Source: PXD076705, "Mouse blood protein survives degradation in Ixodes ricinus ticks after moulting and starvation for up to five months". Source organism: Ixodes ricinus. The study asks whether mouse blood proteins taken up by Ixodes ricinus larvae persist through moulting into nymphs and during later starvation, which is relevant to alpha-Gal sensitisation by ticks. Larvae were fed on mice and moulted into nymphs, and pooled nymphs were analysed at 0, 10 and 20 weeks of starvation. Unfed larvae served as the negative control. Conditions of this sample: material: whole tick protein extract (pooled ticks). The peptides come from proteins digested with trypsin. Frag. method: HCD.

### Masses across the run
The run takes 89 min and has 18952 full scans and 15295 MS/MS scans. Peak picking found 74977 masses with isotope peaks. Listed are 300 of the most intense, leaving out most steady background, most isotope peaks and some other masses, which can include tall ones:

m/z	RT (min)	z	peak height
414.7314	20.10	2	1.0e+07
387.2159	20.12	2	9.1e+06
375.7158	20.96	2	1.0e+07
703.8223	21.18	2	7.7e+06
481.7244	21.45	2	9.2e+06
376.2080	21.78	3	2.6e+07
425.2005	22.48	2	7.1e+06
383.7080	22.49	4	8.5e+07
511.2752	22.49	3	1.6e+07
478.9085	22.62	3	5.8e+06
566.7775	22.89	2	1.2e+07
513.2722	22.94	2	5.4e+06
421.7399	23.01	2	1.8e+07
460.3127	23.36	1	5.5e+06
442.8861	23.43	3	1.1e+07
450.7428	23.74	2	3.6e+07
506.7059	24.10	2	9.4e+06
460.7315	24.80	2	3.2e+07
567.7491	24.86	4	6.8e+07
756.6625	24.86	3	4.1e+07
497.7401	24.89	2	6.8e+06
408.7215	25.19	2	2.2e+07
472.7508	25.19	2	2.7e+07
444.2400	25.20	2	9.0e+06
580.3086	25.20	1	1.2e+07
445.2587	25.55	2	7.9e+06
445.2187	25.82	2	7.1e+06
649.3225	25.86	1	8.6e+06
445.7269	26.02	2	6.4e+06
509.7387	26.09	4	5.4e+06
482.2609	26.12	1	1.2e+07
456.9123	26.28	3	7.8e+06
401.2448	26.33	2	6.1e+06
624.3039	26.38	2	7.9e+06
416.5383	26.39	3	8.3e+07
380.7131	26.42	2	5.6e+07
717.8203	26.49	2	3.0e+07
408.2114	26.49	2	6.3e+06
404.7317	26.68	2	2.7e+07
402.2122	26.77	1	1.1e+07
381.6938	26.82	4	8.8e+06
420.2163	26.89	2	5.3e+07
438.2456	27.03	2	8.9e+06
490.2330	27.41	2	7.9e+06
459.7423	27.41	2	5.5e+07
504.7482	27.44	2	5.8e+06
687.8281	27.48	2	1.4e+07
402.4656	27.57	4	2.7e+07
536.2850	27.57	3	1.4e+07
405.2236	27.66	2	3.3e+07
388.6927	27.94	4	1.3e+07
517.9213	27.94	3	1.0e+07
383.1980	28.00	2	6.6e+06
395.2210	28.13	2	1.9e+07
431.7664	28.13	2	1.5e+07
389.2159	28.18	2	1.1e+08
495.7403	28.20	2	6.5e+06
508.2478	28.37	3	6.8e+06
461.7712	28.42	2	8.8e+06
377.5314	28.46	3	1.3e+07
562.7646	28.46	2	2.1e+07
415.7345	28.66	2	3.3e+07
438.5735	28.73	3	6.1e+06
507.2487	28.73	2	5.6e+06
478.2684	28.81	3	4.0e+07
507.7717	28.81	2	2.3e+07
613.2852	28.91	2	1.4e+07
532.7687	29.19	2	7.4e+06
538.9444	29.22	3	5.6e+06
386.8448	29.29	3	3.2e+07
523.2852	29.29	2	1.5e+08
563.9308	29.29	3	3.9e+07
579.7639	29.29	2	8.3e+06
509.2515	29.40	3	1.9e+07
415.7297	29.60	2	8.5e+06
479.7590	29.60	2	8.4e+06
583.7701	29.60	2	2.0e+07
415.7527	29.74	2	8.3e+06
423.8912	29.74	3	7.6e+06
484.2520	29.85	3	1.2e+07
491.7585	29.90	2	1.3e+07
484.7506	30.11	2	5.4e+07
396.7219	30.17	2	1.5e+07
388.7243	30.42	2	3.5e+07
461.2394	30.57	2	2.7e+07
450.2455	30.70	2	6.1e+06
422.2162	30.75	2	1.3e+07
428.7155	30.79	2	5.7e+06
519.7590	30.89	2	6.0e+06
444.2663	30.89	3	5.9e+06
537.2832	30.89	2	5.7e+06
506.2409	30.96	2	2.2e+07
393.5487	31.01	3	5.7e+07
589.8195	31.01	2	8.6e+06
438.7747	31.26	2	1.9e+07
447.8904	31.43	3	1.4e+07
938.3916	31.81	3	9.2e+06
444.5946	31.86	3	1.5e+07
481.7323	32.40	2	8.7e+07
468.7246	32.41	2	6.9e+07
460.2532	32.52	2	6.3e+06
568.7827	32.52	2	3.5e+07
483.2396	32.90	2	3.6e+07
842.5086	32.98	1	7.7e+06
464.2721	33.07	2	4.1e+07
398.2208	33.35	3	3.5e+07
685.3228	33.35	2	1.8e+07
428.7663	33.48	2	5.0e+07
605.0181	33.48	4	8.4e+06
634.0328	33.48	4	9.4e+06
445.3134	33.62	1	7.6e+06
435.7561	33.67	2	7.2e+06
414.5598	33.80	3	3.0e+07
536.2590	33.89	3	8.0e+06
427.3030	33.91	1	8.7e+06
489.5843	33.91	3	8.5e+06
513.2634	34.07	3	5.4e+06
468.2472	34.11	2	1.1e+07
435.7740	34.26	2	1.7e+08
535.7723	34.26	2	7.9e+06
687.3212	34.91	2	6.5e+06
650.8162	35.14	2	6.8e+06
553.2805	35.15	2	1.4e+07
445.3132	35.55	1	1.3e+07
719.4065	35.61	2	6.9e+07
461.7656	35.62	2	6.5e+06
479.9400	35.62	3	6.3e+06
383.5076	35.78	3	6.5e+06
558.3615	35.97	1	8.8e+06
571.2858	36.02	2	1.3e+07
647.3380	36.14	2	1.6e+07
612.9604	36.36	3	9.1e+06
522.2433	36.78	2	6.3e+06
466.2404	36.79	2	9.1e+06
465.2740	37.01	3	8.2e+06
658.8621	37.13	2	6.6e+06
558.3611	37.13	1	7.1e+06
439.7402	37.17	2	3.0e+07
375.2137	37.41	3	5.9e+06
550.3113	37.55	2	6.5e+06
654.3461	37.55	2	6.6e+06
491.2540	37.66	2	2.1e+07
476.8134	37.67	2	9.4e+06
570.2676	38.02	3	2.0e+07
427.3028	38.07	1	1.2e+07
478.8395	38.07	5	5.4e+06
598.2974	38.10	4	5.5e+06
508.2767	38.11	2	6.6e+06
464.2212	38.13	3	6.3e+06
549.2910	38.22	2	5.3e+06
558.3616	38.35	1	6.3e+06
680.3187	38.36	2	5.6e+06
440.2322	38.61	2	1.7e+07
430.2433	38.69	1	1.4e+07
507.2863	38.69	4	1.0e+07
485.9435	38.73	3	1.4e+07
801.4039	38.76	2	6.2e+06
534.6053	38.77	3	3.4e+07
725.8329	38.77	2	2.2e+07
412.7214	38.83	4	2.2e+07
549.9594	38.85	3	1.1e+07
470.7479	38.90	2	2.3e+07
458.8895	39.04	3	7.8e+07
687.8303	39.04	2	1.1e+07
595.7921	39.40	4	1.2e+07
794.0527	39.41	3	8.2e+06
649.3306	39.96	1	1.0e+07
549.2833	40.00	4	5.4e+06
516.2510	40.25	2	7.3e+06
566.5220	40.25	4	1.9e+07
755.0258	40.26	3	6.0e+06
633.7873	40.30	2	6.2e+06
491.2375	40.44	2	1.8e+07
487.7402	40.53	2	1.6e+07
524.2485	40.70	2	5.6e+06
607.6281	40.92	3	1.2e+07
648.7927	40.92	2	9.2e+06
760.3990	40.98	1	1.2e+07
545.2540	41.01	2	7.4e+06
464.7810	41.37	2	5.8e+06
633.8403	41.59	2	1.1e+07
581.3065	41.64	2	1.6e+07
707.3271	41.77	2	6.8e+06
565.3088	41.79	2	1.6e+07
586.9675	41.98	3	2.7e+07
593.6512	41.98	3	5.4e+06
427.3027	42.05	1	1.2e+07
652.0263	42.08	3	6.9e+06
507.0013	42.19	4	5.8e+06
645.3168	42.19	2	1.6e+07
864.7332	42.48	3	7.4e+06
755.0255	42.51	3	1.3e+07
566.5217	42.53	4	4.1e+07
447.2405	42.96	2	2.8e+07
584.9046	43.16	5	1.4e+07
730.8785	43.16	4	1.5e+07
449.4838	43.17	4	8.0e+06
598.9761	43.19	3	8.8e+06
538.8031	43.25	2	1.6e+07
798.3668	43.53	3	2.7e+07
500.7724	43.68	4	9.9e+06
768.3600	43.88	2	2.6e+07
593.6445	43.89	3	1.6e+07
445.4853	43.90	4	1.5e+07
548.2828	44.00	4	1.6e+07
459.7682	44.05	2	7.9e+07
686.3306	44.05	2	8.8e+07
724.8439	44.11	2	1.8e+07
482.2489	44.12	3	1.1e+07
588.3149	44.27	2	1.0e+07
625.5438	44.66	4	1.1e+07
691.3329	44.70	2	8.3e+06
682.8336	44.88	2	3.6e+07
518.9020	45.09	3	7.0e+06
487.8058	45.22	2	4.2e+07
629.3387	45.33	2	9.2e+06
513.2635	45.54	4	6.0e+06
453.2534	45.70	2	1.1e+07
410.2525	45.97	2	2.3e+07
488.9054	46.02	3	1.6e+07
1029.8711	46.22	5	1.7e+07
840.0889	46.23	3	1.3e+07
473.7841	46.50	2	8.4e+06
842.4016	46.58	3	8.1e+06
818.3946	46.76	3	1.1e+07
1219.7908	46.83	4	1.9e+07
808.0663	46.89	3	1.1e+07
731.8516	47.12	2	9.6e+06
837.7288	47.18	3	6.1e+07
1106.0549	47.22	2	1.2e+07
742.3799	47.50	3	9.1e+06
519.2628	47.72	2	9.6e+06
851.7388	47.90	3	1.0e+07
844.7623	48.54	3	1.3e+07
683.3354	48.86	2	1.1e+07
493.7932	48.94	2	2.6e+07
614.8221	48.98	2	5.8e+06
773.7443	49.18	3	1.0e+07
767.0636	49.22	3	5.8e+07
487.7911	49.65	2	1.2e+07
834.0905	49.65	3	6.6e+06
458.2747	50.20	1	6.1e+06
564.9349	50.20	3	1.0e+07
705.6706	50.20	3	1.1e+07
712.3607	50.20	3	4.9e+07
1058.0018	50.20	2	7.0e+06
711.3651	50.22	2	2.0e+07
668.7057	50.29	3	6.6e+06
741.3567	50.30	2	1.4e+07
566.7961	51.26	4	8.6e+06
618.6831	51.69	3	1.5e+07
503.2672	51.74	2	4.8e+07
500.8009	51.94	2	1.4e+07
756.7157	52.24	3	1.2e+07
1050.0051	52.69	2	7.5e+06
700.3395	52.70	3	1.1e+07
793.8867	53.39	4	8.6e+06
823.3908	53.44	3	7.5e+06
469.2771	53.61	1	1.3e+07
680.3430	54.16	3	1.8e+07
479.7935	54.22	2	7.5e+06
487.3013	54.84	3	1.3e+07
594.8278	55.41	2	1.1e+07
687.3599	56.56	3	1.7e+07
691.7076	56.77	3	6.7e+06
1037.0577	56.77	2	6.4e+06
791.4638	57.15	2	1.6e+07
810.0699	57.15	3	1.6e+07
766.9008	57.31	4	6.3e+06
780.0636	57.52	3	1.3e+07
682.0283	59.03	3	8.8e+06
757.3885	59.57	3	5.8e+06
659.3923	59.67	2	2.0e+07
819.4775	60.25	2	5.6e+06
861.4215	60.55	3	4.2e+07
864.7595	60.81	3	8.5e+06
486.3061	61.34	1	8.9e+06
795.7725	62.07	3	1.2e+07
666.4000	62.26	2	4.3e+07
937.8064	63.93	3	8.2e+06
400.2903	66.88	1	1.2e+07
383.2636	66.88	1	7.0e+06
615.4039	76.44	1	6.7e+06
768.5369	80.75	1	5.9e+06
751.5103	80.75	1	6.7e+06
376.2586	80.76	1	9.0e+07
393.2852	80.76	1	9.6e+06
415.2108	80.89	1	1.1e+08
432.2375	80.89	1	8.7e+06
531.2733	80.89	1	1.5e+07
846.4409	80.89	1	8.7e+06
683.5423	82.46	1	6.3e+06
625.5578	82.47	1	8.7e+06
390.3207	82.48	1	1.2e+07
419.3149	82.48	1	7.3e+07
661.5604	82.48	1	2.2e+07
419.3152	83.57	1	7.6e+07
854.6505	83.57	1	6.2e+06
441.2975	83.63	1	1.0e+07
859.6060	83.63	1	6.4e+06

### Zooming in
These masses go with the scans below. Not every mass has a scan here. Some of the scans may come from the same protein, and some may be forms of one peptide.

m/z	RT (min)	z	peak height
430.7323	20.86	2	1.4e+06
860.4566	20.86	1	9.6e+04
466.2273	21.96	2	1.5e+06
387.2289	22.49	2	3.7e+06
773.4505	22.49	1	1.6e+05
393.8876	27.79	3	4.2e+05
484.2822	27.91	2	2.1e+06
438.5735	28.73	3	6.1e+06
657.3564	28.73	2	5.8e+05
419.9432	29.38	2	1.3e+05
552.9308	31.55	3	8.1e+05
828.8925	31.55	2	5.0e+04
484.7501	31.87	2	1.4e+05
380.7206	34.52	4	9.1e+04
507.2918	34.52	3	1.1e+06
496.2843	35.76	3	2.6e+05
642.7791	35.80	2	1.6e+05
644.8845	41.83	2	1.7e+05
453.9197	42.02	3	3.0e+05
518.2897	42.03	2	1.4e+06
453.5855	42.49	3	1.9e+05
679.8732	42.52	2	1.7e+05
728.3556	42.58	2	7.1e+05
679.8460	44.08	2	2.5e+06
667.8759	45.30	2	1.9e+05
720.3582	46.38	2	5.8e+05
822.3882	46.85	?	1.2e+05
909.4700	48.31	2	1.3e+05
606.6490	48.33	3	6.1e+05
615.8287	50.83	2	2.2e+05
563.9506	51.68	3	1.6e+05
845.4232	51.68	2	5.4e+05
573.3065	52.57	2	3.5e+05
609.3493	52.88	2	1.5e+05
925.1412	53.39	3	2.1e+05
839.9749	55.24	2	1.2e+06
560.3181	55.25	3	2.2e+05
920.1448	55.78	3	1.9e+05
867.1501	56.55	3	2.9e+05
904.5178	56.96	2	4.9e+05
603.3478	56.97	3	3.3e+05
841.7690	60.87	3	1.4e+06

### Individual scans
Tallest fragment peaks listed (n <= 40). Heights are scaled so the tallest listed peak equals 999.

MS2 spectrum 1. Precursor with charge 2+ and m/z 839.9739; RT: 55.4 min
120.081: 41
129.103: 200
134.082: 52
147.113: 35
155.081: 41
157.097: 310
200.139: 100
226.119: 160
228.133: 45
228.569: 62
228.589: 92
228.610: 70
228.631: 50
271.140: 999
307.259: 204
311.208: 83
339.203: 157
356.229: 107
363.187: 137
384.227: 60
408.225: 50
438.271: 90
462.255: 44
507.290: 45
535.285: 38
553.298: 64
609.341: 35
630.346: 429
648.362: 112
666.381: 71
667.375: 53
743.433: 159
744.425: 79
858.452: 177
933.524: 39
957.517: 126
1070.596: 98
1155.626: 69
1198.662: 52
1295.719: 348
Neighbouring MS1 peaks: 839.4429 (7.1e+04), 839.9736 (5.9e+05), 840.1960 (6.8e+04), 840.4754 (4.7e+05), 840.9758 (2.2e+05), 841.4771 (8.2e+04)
Candidates, best first:
#1 GVNLPGALVDLPAVSEK | very high, 99%
From: Pyruvate kinase (A0A6B0VCN2)
Annotated peaks:
147.113 y1
363.187 y3
462.255 y4
630.346 y6
743.433 y7
858.452 y8
957.517 y9
1070.596 y10
1198.662 y12
1295.719 y13
648.362 y13++
157.097 b2
271.140 b3
384.227 b4
609.341 b7
129.103 a2
356.229 a4
155.081 internal PG
200.139 internal NL-CO
226.119 internal PGA
228.133 internal NL
339.203 internal LPGA
438.271 internal PGALV
553.298 internal PGALVD

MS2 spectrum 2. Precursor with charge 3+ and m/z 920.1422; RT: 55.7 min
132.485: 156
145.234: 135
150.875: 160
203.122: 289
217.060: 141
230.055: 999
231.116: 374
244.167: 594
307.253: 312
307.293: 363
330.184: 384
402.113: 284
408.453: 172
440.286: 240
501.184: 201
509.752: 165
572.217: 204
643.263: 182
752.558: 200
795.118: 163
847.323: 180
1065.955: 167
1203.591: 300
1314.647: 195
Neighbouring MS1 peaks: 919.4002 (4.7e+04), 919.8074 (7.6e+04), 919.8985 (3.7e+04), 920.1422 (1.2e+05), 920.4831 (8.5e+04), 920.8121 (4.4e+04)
Candidates, best first:
#1 MVVITQGAEDVIVAQGNDTQTFPVPK as its M+1 isotope | low, 60%
From: Adenosine kinase (A0A131Y010), if the peptide is right
Annotated peaks:
244.167 y2
440.286 y4
1203.591 y11
231.116 b2
330.184 b3
1314.647 y12-NH3
203.122 a2

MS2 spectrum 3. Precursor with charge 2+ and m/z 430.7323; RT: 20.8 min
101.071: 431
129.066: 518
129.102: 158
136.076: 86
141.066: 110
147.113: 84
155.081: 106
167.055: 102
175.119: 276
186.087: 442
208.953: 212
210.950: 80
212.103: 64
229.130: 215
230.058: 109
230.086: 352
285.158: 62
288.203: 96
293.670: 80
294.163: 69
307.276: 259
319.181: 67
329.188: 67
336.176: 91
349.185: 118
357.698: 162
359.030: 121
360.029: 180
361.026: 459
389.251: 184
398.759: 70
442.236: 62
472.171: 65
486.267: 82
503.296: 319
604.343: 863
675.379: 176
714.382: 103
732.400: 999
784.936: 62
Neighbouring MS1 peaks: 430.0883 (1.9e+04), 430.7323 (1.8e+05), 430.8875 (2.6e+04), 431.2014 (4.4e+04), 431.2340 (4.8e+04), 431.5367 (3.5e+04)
Candidates, best first:
#1 GAGATNTLR | very high, 99%
From: Pyruvate kinase (A0A6B0VCN2)
Annotated peaks:
175.119 y1
288.203 y2
389.251 y3
503.296 y4
604.343 y5
675.379 y6
732.400 y7
129.066 b2
186.087 b3
486.267 y4-NH3
293.670 y5-H2O++
294.163 y5-NH3++
329.188 y6-H2O++
357.698 y7-H2O++
101.071 a2

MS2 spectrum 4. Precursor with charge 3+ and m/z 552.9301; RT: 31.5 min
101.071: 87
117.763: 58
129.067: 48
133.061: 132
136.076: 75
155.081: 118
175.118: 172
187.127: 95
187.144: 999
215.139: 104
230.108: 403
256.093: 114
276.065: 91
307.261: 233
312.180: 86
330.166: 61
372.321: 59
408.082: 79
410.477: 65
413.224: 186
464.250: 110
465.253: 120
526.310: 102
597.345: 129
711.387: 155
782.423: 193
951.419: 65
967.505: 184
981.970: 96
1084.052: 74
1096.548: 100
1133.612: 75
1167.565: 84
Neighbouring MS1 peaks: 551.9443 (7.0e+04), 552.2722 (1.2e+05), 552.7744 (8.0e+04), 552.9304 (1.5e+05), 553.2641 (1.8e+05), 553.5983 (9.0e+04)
Candidates, best first:
#1 TLDC(+57.02)AEGQANAITHR | very high, 99%
From: Putative reeler (A0A147BFW6)
Annotated peaks:
175.118 y1
312.180 y2
413.224 y3
526.310 y4
597.345 y5
711.387 y6
782.423 y7
967.505 y9
1096.548 y10
215.139 b2
330.166 b3
187.144 a2
276.065 internal DC(+57.02)
101.071 imm. Q

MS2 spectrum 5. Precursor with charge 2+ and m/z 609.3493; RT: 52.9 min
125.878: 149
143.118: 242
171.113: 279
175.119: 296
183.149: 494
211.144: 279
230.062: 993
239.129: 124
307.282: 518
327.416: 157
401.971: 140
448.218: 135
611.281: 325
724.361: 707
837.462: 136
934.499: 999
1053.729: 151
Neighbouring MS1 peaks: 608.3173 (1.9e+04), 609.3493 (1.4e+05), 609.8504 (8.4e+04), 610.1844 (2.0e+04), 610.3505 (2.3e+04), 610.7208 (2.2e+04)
Candidates, best first:
#1 GILPLLYTGDR | very high, 99%
From: Pyruvate kinase (A0A6B0VCN2)
Annotated peaks:
175.119 y1
448.218 y4
611.281 y5
724.361 y6
837.462 y7
934.499 y8
171.113 b2
143.118 a2
183.149 internal LP-CO
211.144 internal LP

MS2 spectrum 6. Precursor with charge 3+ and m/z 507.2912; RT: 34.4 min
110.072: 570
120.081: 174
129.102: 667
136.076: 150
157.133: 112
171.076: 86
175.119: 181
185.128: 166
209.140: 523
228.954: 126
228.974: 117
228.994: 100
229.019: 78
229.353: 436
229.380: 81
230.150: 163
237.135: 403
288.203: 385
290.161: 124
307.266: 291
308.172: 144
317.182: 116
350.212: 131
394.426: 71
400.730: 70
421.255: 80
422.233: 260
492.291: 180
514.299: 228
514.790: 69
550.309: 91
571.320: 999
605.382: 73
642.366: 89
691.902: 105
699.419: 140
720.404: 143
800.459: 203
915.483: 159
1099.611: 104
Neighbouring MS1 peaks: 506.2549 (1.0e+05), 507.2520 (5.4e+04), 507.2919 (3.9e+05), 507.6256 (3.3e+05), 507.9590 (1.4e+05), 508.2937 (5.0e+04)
Candidates, best first:
#1 HVAIALDTKGPEIR | very high, 99%
From: Pyruvate kinase (A0A6B0VCN2)
Annotated peaks:
175.119 y1
288.203 y2
514.299 y4
571.320 y5
699.419 y6
350.212 y6++
800.459 y7
400.730 y7++
915.483 y8
514.790 y9++
1099.611 y10
550.309 y10++
642.366 y12++
691.902 y13++
237.135 b2
308.172 b3
421.255 b4
492.291 b5
605.382 b6
720.404 b7
290.161 b3-H2O
209.140 a2
157.133 internal AI-CO
185.128 internal AI
230.150 internal TK
110.072 imm. H

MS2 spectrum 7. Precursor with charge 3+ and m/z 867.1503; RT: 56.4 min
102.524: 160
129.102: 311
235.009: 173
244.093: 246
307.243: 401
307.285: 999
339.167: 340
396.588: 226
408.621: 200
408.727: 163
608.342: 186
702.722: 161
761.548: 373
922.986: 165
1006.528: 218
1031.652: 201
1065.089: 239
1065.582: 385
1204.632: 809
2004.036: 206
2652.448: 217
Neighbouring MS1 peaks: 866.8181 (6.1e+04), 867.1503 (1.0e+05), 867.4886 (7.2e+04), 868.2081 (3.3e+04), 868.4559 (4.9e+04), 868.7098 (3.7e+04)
Candidates, best first:
#1 EGGLLALTGAQAALKPTPGMIGYGLAK as its M+1 isotope | low, 60%
From: Dihydropteridine reductase (V5HR46), if the peptide is right
Annotated peaks:
608.342 y6
1006.528 y10
1204.632 y12
1065.089 y22++
244.093 b3
129.102 y1-H2O
339.167 b4-H2O
1065.582 y22++ isotope

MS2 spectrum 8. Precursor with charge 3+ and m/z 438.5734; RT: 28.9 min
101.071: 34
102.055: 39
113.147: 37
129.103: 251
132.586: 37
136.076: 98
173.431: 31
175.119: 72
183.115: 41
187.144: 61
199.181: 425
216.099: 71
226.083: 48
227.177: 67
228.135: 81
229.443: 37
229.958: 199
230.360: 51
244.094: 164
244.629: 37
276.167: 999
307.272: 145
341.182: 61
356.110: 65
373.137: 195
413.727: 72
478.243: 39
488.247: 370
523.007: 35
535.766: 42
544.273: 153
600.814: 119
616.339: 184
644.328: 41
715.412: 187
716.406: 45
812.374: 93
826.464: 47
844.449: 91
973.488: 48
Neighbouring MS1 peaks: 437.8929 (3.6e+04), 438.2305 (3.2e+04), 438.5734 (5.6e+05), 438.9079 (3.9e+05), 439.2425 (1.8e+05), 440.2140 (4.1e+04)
Candidates, best first:
#1 LLNEEVKPDTR | very high, 99%
From: Pyruvate kinase (A0A6B0VCN2)
Annotated peaks:
175.119 y1
276.167 y2
488.247 y4
244.629 y4++
616.339 y5
715.412 y6
844.449 y7
973.488 y8
544.273 y9++
600.814 y10++
227.177 b2
826.464 b7
413.727 y7-H2O++
478.243 y8-H2O++
535.766 y9-NH3++
199.181 a2
216.099 internal NE-CO
226.083 internal NE-H2O
228.135 internal LN
244.094 internal NE
341.182 internal KPD
373.137 internal NEE
102.055 imm. E

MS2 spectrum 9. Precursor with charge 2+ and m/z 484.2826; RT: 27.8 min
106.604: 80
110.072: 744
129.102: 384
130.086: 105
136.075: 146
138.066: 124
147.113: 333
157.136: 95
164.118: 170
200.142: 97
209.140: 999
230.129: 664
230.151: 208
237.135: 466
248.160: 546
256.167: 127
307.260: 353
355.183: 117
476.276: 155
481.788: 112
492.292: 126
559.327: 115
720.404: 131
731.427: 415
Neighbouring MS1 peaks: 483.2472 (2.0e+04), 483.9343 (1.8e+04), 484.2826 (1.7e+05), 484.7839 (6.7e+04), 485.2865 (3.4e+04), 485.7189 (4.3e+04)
Against scan 6, the neutral mass is about 552.30 Da lighter. Recurring here: that scan's b2, b5 and b7. Moved by the same mass: that scan's y6 to 147.113 (y1 here), y7 to 248.160 (y2 here).
Candidates, best first:
#1 HVAIALDTK | very high, 98%
From: Pyruvate kinase (A0A6B0VCN2)
Annotated peaks:
147.113 y1
248.160 y2
476.276 y4
731.427 y7
237.135 b2
492.292 b5
720.404 b7
129.102 y1-H2O
130.086 y1-NH3
230.151 y2-H2O
230.129 y4-NH3++
209.140 a2
256.167 internal AIA
110.072 imm. H

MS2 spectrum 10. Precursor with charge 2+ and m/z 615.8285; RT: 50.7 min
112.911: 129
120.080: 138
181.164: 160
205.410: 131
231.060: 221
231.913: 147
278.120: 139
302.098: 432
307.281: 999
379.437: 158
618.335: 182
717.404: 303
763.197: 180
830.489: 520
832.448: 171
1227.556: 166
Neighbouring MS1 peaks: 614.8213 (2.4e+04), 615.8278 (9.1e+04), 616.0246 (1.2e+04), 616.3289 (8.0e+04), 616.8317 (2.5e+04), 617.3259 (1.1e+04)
Candidates, best first:
#1 DDAVIVVTGWR | very high, 99%
From: Pyruvate kinase (A0A6B0VCN2)
Annotated peaks:
618.335 y5
717.404 y6
830.489 y7
231.060 b2
302.098 b3

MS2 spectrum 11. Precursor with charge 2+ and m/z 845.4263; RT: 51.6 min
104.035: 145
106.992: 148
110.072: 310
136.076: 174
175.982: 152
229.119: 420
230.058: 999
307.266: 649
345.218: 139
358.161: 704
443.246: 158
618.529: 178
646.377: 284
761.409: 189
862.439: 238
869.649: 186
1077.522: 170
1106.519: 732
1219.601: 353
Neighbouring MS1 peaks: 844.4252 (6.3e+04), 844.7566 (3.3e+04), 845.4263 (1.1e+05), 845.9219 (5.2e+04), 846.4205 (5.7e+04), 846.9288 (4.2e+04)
Candidates, best first:
#1 IDEIIDETDGIMVAR | very high, 99%
From: Pyruvate kinase (A0A6B0VCN2)
Annotated peaks:
345.218 y3
646.377 y6
761.409 y7
862.439 y8
1106.519 y10
1219.601 y11
229.119 b2
358.161 b3

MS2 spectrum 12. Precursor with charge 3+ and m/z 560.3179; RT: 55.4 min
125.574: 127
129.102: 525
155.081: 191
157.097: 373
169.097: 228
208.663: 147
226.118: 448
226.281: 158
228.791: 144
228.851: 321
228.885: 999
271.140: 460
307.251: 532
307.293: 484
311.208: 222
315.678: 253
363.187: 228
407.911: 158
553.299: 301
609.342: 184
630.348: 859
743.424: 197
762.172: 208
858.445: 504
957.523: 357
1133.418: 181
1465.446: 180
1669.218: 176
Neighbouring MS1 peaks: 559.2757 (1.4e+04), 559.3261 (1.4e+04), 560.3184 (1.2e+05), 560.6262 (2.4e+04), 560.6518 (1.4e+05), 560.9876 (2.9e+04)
Same neutral mass as scan 1, in a different charge state and at about the same time. Shared peaks include scan 1's b2, b3, b7, y3, y6, y7, y8 and y9.
Candidates, best first:
#1 GVNLPGALVDLPAVSEK | very high, 99%
From: Pyruvate kinase (A0A6B0VCN2)
Annotated peaks:
363.187 y3
630.348 y6
315.678 y6++
743.424 y7
858.445 y8
957.523 y9
157.097 b2
271.140 b3
609.342 b7
129.102 a2
155.081 internal PG
169.097 internal PA
226.118 internal PGA
553.299 internal PGALVD

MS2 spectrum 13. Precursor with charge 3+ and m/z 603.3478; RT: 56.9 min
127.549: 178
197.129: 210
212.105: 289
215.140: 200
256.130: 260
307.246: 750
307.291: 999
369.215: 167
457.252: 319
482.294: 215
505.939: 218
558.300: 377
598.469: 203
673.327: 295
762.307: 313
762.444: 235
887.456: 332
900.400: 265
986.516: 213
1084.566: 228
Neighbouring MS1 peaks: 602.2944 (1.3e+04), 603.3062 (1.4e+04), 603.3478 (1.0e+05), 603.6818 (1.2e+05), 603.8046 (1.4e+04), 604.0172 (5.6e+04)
Candidates, best first:
#1 AASVVALLPVTLDTPANR | high, 90%
From: Dihydropteridine reductase (V5HR46)
Annotated peaks:
457.252 y4
558.300 y5
673.327 y6
887.456 y8
986.516 y9
212.105 b3-H2O

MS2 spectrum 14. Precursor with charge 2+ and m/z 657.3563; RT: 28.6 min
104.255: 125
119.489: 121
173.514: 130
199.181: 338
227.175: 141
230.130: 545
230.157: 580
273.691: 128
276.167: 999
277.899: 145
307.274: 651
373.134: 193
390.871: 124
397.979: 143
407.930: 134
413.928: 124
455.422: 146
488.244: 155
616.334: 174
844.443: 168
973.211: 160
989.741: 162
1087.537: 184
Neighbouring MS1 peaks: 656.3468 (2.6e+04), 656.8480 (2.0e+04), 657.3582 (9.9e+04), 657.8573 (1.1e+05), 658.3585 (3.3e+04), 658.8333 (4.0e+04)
Same neutral mass as scan 8, at another charge and at about the same time. The peaks in common include scan 8's b2, y2, y4, y5 and y7.
Candidates, best first:
#1 LLNEEVKPDTR | very high, 99%
From: Pyruvate kinase (A0A6B0VCN2)
Annotated peaks:
276.167 y2
488.244 y4
616.334 y5
844.443 y7
1087.537 y9
227.175 b2
199.181 a2
373.134 internal NEE

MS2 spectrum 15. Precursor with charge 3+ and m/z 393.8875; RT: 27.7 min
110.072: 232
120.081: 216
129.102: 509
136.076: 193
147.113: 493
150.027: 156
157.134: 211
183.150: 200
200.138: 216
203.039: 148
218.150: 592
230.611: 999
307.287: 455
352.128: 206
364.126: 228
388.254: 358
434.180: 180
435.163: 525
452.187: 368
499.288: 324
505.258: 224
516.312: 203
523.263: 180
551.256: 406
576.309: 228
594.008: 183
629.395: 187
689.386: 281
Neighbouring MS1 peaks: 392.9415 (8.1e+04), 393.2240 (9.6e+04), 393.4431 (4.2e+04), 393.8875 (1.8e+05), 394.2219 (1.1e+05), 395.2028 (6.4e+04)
Candidates, best first:
#1 QHDAVLQAVAK | very high, 99%
From: Dihydropteridine reductase (V5HR46)
Annotated peaks:
147.113 y1
218.150 y2
388.254 y4
516.312 y5
629.395 y6
452.187 b4
551.256 b5
129.102 y1-H2O
200.138 y2-H2O
499.288 y5-NH3
364.126 b3-NH3
434.180 b4-H2O
435.163 b4-NH3
523.263 a5
110.072 imm. H

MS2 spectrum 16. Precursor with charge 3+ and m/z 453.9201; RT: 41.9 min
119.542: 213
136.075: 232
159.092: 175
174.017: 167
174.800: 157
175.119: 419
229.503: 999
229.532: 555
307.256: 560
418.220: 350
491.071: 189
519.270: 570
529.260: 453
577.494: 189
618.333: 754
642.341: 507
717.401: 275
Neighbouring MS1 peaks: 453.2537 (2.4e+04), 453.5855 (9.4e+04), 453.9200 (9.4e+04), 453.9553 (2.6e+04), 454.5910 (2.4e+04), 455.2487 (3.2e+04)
Candidates, best first:
#1 KDDAVIVVTGWR as its M+1 isotope | very high, 99%
From: Pyruvate kinase (A0A6B0VCN2)
Annotated peaks:
175.119 y1
418.220 y3
519.270 y4
618.333 y5
717.401 y6
529.260 b5
642.341 b6
159.092 imm. W

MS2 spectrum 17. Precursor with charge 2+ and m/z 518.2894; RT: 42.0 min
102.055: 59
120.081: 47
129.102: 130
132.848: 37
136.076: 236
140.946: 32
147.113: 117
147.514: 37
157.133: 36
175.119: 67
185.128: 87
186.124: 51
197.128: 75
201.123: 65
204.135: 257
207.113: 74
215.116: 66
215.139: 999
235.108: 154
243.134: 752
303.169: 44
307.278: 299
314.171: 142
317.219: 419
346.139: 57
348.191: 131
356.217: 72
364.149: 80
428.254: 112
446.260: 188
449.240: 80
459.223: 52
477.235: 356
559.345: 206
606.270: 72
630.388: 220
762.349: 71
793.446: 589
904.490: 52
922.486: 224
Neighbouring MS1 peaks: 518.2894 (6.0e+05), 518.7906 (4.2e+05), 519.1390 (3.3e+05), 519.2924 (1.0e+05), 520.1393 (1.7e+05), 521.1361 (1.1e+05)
Candidates, best first:
#1 IEYALEIGK | very high, 99%
From: Pyruvate kinase (A0A6B0VCN2)
Annotated peaks:
147.113 y1
204.135 y2
317.219 y3
446.260 y4
559.345 y5
630.388 y6
793.446 y7
922.486 y8
243.134 b2
477.235 b4
129.102 y1-H2O
186.124 y2-H2O
428.254 y4-H2O
459.223 b4-H2O
215.139 a2
449.240 a4
157.133 internal AL-CO
185.128 internal AL
207.113 internal YA-CO
235.108 internal YA
314.171 internal ALE
346.139 internal EYA-H2O
348.191 internal YAL
356.217 internal LEI
364.149 internal EYA
102.055 imm. E
136.076 imm. Y

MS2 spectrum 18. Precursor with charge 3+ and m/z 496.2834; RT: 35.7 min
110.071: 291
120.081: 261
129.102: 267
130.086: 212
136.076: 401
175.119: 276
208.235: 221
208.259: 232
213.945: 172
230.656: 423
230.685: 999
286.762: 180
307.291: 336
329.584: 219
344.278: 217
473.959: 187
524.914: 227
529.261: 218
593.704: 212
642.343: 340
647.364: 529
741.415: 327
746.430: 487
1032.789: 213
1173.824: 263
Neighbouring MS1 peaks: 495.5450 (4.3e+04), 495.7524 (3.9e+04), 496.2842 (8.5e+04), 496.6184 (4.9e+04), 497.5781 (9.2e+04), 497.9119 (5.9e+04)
Candidates, best first:
#1 KDDAVIVVTGWRK | high, 90%
From: Pyruvate kinase (A0A6B0VCN2)
Annotated peaks:
647.364 y5
746.430 y6
529.261 b5
642.343 b6
741.415 b7
129.102 y1-H2O
130.086 y1-NH3

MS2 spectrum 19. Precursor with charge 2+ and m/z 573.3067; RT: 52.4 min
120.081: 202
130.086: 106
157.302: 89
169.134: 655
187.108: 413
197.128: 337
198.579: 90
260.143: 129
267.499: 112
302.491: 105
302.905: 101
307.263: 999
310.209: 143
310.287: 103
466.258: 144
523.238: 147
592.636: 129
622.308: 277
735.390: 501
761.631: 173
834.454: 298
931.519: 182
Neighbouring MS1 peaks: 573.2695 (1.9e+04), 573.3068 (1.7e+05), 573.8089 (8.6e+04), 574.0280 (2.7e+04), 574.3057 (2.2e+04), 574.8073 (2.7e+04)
Candidates, best first:
#1 DVPVLVNMMK | very high, 99%
From: Pyruvate kinase (A0A6B0VCN2)
Annotated peaks:
523.238 y4
622.308 y5
735.390 y6
834.454 y7
931.519 y8
466.258 y8++
130.086 y1-NH3
260.143 y2-H2O
187.108 a2

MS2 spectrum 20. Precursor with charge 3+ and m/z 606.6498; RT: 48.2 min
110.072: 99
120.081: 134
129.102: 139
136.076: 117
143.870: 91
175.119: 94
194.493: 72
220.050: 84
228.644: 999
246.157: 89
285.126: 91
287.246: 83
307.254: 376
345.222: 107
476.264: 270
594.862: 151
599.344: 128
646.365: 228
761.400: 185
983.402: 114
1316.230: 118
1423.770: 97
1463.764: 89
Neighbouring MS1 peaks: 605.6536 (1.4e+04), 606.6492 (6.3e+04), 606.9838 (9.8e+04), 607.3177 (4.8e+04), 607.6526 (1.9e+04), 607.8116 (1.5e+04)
Compared with scan 11, the neutral mass is about 128.09 Da heavier. Recurring here: scan 11's y3, y6 and y7.
Candidates, best first:
#1 KIDEIIDETDGIMVAR | high, 90%
From: Pyruvate kinase (A0A6B0VCN2)
Annotated peaks:
175.119 y1
246.157 y2
345.222 y3
476.264 y4
646.365 y6
761.400 y7
599.344 b5

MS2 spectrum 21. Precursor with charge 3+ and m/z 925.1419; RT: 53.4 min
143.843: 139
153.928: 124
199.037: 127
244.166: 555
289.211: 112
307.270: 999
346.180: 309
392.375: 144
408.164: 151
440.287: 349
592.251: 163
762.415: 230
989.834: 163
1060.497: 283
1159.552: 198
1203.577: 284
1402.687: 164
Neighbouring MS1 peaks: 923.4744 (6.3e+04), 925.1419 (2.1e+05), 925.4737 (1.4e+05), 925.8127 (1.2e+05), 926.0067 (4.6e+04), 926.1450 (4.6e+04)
Candidates, best first:
#1 M(+15.99)VVITQGAEDVIVAQGNDTQTFPVPK | high, 90%
From: Adenosine kinase (A0A131Y010)
Annotated peaks:
244.166 y2
440.287 y4
1203.577 y11
1402.687 y13
346.180 b3
1060.497 b10
1159.552 b11

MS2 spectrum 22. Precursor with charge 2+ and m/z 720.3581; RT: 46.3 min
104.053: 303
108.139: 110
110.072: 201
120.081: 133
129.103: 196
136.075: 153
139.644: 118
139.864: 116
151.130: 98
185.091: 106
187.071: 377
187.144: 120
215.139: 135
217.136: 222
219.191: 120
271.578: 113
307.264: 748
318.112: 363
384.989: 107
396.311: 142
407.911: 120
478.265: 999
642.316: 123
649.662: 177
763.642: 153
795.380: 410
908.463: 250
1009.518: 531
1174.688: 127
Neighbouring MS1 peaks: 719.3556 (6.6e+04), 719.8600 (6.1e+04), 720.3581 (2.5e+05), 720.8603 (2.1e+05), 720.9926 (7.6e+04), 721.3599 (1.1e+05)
Candidates, best first:
#1 GEMITITTDPSFK | very high, 99%
From: Pyruvate kinase (A0A6B0VCN2)
Annotated peaks:
478.265 y4
795.380 y7
908.463 y8
1009.518 y9
187.071 b2
318.112 b3
129.103 y1-H2O
185.091 internal PS
187.144 internal IT-CO
215.139 internal IT
104.053 imm. M
120.081 imm. F

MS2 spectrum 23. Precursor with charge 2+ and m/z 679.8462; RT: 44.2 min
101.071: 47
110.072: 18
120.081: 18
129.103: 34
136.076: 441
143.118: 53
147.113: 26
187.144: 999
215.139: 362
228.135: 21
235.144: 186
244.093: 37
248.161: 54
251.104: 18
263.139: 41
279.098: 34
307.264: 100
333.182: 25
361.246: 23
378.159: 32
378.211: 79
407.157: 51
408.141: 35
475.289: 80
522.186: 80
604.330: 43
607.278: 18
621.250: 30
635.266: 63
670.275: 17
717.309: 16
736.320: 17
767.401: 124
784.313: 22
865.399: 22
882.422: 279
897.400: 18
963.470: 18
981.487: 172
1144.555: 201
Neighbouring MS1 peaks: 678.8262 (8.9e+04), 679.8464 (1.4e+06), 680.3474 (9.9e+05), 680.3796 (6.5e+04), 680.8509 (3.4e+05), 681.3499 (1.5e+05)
Candidates, best first:
#1 TLYVDYENITK | very high, 99%
From: Pyruvate kinase (A0A6B0VCN2)
Annotated peaks:
147.113 y1
248.161 y2
361.246 y3
475.289 y4
604.330 y5
767.401 y6
882.422 y7
981.487 y8
1144.555 y9
215.139 b2
129.103 y1-H2O
865.399 y7-NH3
963.470 y8-H2O
187.144 a2
228.135 internal NI
235.144 internal YV-CO
244.093 internal EN
251.104 internal DY-CO
263.139 internal YV
279.098 internal DY
407.157 internal YEN
408.141 internal DYE
522.186 internal DYEN
136.076 imm. Y

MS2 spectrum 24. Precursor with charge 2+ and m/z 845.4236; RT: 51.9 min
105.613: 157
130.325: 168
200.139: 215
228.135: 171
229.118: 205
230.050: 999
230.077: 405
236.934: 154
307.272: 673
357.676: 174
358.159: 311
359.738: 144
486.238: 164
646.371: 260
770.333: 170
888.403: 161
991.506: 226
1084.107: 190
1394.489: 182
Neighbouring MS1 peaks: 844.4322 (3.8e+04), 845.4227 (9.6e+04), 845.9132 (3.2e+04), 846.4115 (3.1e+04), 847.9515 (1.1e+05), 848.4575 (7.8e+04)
Same precursor as scan 11 and at about the same time. Shared peaks include that scan's b2, b3 and y6.
Candidates, best first:
#1 IDEIIDETDGIMVAR | high, 90%
From: Pyruvate kinase (A0A6B0VCN2)
Annotated peaks:
646.371 y6
991.506 y9
229.118 b2
358.159 b3

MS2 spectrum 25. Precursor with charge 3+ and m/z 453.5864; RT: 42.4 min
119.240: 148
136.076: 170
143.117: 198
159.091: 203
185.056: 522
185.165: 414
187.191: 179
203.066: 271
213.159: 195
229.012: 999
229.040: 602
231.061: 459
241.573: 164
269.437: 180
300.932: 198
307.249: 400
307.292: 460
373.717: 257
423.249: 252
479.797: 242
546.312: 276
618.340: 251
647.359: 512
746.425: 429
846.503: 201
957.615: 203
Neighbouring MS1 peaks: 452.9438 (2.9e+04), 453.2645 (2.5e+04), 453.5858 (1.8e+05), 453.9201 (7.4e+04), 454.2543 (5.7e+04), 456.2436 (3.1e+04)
Candidates, best first:
#1 DDAVIVVTGWRK | very high, 99%
From: Pyruvate kinase (A0A6B0VCN2)
Annotated peaks:
546.312 y4
647.359 y5
746.425 y6
373.717 y6++
423.249 y7++
479.797 y8++
231.061 b2
203.066 a2
159.091 imm. W

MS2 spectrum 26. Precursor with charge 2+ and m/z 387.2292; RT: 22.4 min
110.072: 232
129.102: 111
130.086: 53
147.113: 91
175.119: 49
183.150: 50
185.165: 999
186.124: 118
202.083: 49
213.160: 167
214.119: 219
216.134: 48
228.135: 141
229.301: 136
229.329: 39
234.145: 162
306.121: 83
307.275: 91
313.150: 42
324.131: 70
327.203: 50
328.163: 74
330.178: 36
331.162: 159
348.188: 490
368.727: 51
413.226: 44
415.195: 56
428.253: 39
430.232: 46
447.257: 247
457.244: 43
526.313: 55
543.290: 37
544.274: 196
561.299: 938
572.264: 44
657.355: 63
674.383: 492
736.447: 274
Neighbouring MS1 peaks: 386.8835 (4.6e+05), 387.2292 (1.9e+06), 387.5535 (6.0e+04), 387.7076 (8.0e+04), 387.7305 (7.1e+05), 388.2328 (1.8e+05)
Candidates, best first:
#1 VLNVNSK | very high, 99%
From: Pyruvate kinase (A0A6B0VCN2)
Annotated peaks:
147.113 y1
234.145 y2
348.188 y3
447.257 y4
561.299 y5
674.383 y6
213.160 b2
327.203 b3
129.102 y1-H2O
130.086 y1-NH3
216.134 y2-H2O
330.178 y3-H2O
331.162 y3-NH3
430.232 y4-NH3
543.290 y5-H2O
544.274 y5-NH3
657.355 y6-NH3
185.165 a2
186.124 internal NV-CO
202.083 internal NS
214.119 internal NV
228.135 internal LN
328.163 internal NVN
415.195 internal NVNS

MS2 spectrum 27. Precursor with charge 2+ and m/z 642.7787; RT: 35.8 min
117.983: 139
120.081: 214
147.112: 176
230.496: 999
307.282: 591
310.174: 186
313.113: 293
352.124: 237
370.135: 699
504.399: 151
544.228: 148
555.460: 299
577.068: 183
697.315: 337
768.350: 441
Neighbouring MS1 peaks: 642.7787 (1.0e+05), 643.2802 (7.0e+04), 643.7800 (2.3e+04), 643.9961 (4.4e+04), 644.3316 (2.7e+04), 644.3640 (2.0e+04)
Candidates, best first:
#1 (-17.03)-QGSGGFASGNEYK | very high, 99%
From: Putative glycine-rich cell wall structural protein 1.0 (A0A6B0UXI2)
Annotated peaks:
147.112 y1
310.174 y2
697.315 y6
768.350 y7
313.113 b4
370.135 b5
352.124 b5-H2O
120.081 imm. F

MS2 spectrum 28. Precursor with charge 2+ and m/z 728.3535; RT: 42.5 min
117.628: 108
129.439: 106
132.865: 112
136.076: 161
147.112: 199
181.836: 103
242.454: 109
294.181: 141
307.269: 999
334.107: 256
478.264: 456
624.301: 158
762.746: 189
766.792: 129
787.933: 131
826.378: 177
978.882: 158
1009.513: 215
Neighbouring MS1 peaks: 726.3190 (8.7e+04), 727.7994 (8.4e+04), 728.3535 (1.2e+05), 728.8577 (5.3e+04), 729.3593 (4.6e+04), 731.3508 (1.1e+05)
Relative to scan 22, this peptide measures about 15.99 Da heavier. Recurring here: that scan's y4 and y9. Shifted by that mass: scan 22's b3 to 334.107.
Candidates, best first:
#1 GEM(+15.99)ITITTDPSFK | high, 90%
From: Pyruvate kinase (A0A6B0VCN2)
Annotated peaks:
147.112 y1
294.181 y2
478.264 y4
1009.513 y9
334.107 b3

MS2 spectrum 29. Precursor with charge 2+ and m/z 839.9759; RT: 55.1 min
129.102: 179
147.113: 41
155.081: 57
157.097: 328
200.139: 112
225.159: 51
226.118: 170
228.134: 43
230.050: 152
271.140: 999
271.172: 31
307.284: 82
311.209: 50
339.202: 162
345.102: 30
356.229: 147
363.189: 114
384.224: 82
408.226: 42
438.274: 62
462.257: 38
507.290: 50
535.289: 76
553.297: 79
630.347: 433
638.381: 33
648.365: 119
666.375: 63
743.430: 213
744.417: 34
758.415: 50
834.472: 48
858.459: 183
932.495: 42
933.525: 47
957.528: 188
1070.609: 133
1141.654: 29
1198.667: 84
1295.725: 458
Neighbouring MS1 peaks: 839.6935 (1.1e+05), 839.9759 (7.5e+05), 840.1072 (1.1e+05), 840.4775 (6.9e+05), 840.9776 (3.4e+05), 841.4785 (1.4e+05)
The same precursor as scan 1 and at about the same time. Recurring here: scan 1's y6, y7, y8, y9, y10, y12, y13 and y13++.
Candidates, best first:
#1 GVNLPGALVDLPAVSEK | very high, 99%
From: Pyruvate kinase (A0A6B0VCN2)
Annotated peaks:
147.113 y1
363.189 y3
462.257 y4
630.347 y6
743.430 y7
858.459 y8
957.528 y9
1070.609 y10
1141.654 y11
1198.667 y12
1295.725 y13
648.365 y13++
157.097 b2
271.140 b3
384.224 b4
129.102 a2
356.229 a4
155.081 internal PG
200.139 internal NL-CO
226.118 internal PGA
228.134 internal NL
339.202 internal LPGA
438.274 internal PGALV
553.297 internal PGALVD

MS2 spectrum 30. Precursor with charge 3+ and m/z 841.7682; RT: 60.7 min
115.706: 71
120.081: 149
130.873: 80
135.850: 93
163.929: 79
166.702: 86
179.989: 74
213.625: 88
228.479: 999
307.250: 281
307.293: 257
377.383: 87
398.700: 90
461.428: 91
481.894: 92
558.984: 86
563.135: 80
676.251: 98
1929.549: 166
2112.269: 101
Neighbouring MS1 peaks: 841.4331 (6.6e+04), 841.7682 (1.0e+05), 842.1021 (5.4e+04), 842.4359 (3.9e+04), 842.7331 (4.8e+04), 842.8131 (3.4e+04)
Candidates, best first: not identified

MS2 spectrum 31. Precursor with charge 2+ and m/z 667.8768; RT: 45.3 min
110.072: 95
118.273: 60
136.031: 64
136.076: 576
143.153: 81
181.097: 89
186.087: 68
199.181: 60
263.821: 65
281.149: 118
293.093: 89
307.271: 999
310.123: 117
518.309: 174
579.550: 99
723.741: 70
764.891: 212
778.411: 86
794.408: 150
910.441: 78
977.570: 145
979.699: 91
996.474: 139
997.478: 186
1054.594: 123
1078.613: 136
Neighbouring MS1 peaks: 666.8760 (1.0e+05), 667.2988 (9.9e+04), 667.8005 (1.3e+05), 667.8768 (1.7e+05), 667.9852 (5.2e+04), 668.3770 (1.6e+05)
Relative to scan 3, this peptide measures about 474.29 Da heavier. Shared peaks include that scan's b3. Moved by the same mass: that scan's y4 to 977.570 (y8 here), y5 to 1078.613 (y9 here).
Candidates, best first:
#1 GAGATNTLRIVYV | high, 90%
From: Pyruvate kinase (A0A6B0VCN2)
Annotated peaks:
281.149 y2
977.570 y8
1078.613 y9
186.087 b3
1054.594 b11
136.076 imm. Y

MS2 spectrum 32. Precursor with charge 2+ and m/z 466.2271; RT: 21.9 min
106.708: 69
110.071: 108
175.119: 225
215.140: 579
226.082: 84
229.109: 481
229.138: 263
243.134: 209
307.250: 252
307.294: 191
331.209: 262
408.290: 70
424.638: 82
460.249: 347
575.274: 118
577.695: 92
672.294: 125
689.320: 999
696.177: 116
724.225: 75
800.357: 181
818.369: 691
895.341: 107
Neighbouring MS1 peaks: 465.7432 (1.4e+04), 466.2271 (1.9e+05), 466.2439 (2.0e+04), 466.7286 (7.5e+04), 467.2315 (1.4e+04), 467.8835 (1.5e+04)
Candidates, best first:
#1 IENDEGVR | very high, 99%
From: Pyruvate kinase (A0A6B0VCN2)
Annotated peaks:
175.119 y1
331.209 y3
460.249 y4
575.274 y5
689.320 y6
818.369 y7
243.134 b2
672.294 y6-NH3
800.357 y7-H2O
215.140 a2

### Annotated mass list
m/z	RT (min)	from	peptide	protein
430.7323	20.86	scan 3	GAGATNTLR	Pyruvate kinase (A0A6B0VCN2)
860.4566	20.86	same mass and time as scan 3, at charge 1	GAGATNTLR	Pyruvate kinase (A0A6B0VCN2)
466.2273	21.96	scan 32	IENDEGVR	Pyruvate kinase (A0A6B0VCN2)
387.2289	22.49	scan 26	VLNVNSK	Pyruvate kinase (A0A6B0VCN2)
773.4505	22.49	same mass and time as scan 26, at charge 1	VLNVNSK	Pyruvate kinase (A0A6B0VCN2)
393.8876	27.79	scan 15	QHDAVLQAVAK	Dihydropteridine reductase (V5HR46)
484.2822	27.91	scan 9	HVAIALDTK	Pyruvate kinase (A0A6B0VCN2)
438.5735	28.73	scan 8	LLNEEVKPDTR	Pyruvate kinase (A0A6B0VCN2)
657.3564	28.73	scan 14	LLNEEVKPDTR	Pyruvate kinase (A0A6B0VCN2)
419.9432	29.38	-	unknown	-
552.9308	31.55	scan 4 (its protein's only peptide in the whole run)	TLDC(+57.02)AEGQANAITHR	Putative reeler (A0A147BFW6) (rests on one peptide)
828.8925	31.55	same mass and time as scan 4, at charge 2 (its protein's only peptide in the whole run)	TLDC(+57.02)AEGQANAITHR	Putative reeler (A0A147BFW6) (rests on one peptide)
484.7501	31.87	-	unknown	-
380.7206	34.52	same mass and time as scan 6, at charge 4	HVAIALDTKGPEIR	Pyruvate kinase (A0A6B0VCN2)
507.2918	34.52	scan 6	HVAIALDTKGPEIR	Pyruvate kinase (A0A6B0VCN2)
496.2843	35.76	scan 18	KDDAVIVVTGWRK	Pyruvate kinase (A0A6B0VCN2)
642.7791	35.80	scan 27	(-17.03)-QGSGGFASGNEYK	Putative glycine-rich cell wall structural protein 1.0 (A0A6B0UXI2)
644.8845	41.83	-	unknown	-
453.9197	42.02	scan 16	KDDAVIVVTGWR as its M+1 isotope	Pyruvate kinase (A0A6B0VCN2)
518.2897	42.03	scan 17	IEYALEIGK	Pyruvate kinase (A0A6B0VCN2)
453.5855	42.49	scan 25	DDAVIVVTGWRK	Pyruvate kinase (A0A6B0VCN2)
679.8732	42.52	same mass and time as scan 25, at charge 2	DDAVIVVTGWRK	Pyruvate kinase (A0A6B0VCN2)
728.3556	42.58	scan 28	GEM(+15.99)ITITTDPSFK	Pyruvate kinase (A0A6B0VCN2)
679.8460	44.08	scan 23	TLYVDYENITK	Pyruvate kinase (A0A6B0VCN2)
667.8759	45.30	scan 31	GAGATNTLRIVYV	Pyruvate kinase (A0A6B0VCN2)
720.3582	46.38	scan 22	GEMITITTDPSFK	Pyruvate kinase (A0A6B0VCN2)
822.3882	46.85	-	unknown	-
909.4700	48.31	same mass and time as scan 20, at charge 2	KIDEIIDETDGIMVAR	Pyruvate kinase (A0A6B0VCN2)
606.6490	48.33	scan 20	KIDEIIDETDGIMVAR	Pyruvate kinase (A0A6B0VCN2)
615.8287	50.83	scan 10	DDAVIVVTGWR	Pyruvate kinase (A0A6B0VCN2)
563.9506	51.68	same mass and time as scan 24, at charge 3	IDEIIDETDGIMVAR	Pyruvate kinase (A0A6B0VCN2)
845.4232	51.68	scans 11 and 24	IDEIIDETDGIMVAR	Pyruvate kinase (A0A6B0VCN2)
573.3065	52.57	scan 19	DVPVLVNMMK	Pyruvate kinase (A0A6B0VCN2)
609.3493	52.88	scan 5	GILPLLYTGDR	Pyruvate kinase (A0A6B0VCN2)
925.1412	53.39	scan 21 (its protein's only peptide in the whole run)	M(+15.99)VVITQGAEDVIVAQGNDTQTFPVPK	Adenosine kinase (A0A131Y010) (rests on one peptide)
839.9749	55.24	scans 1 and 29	GVNLPGALVDLPAVSEK	Pyruvate kinase (A0A6B0VCN2)
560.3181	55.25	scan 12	GVNLPGALVDLPAVSEK	Pyruvate kinase (A0A6B0VCN2)
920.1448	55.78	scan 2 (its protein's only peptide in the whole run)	MVVITQGAEDVIVAQGNDTQTFPVPK as its M+1 isotope (uncertain)	Adenosine kinase (A0A131Y010), if the peptide is right (rests on one peptide)
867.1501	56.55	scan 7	EGGLLALTGAQAALKPTPGMIGYGLAK as its M+1 isotope (uncertain)	Dihydropteridine reductase (V5HR46), if the peptide is right
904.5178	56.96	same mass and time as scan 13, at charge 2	AASVVALLPVTLDTPANR	Dihydropteridine reductase (V5HR46)
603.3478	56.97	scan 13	AASVVALLPVTLDTPANR	Dihydropteridine reductase (V5HR46)
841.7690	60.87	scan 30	unknown	-

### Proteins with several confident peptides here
- Scans 1, 3, 5, 6, 8, 9, 10, 11, 12, 14, 16, 17, 18, 19, 20, 22, 23, 24, 25, 26, 28, 29, 31 and 32: 19 peptides of Pyruvate kinase (A0A6B0VCN2). These scans cover residues 50-59, 90-114, 131-143, 150-167, 239-255, 302-325, 499-509, 521-529 and 536-561 of its 561 residues.
- Scans 13 and 15: 2 peptides of Dihydropteridine reductase (V5HR46). These scans cover residues 56-66 and 167-184 of its 238 residues. Scan 7 may belong here too.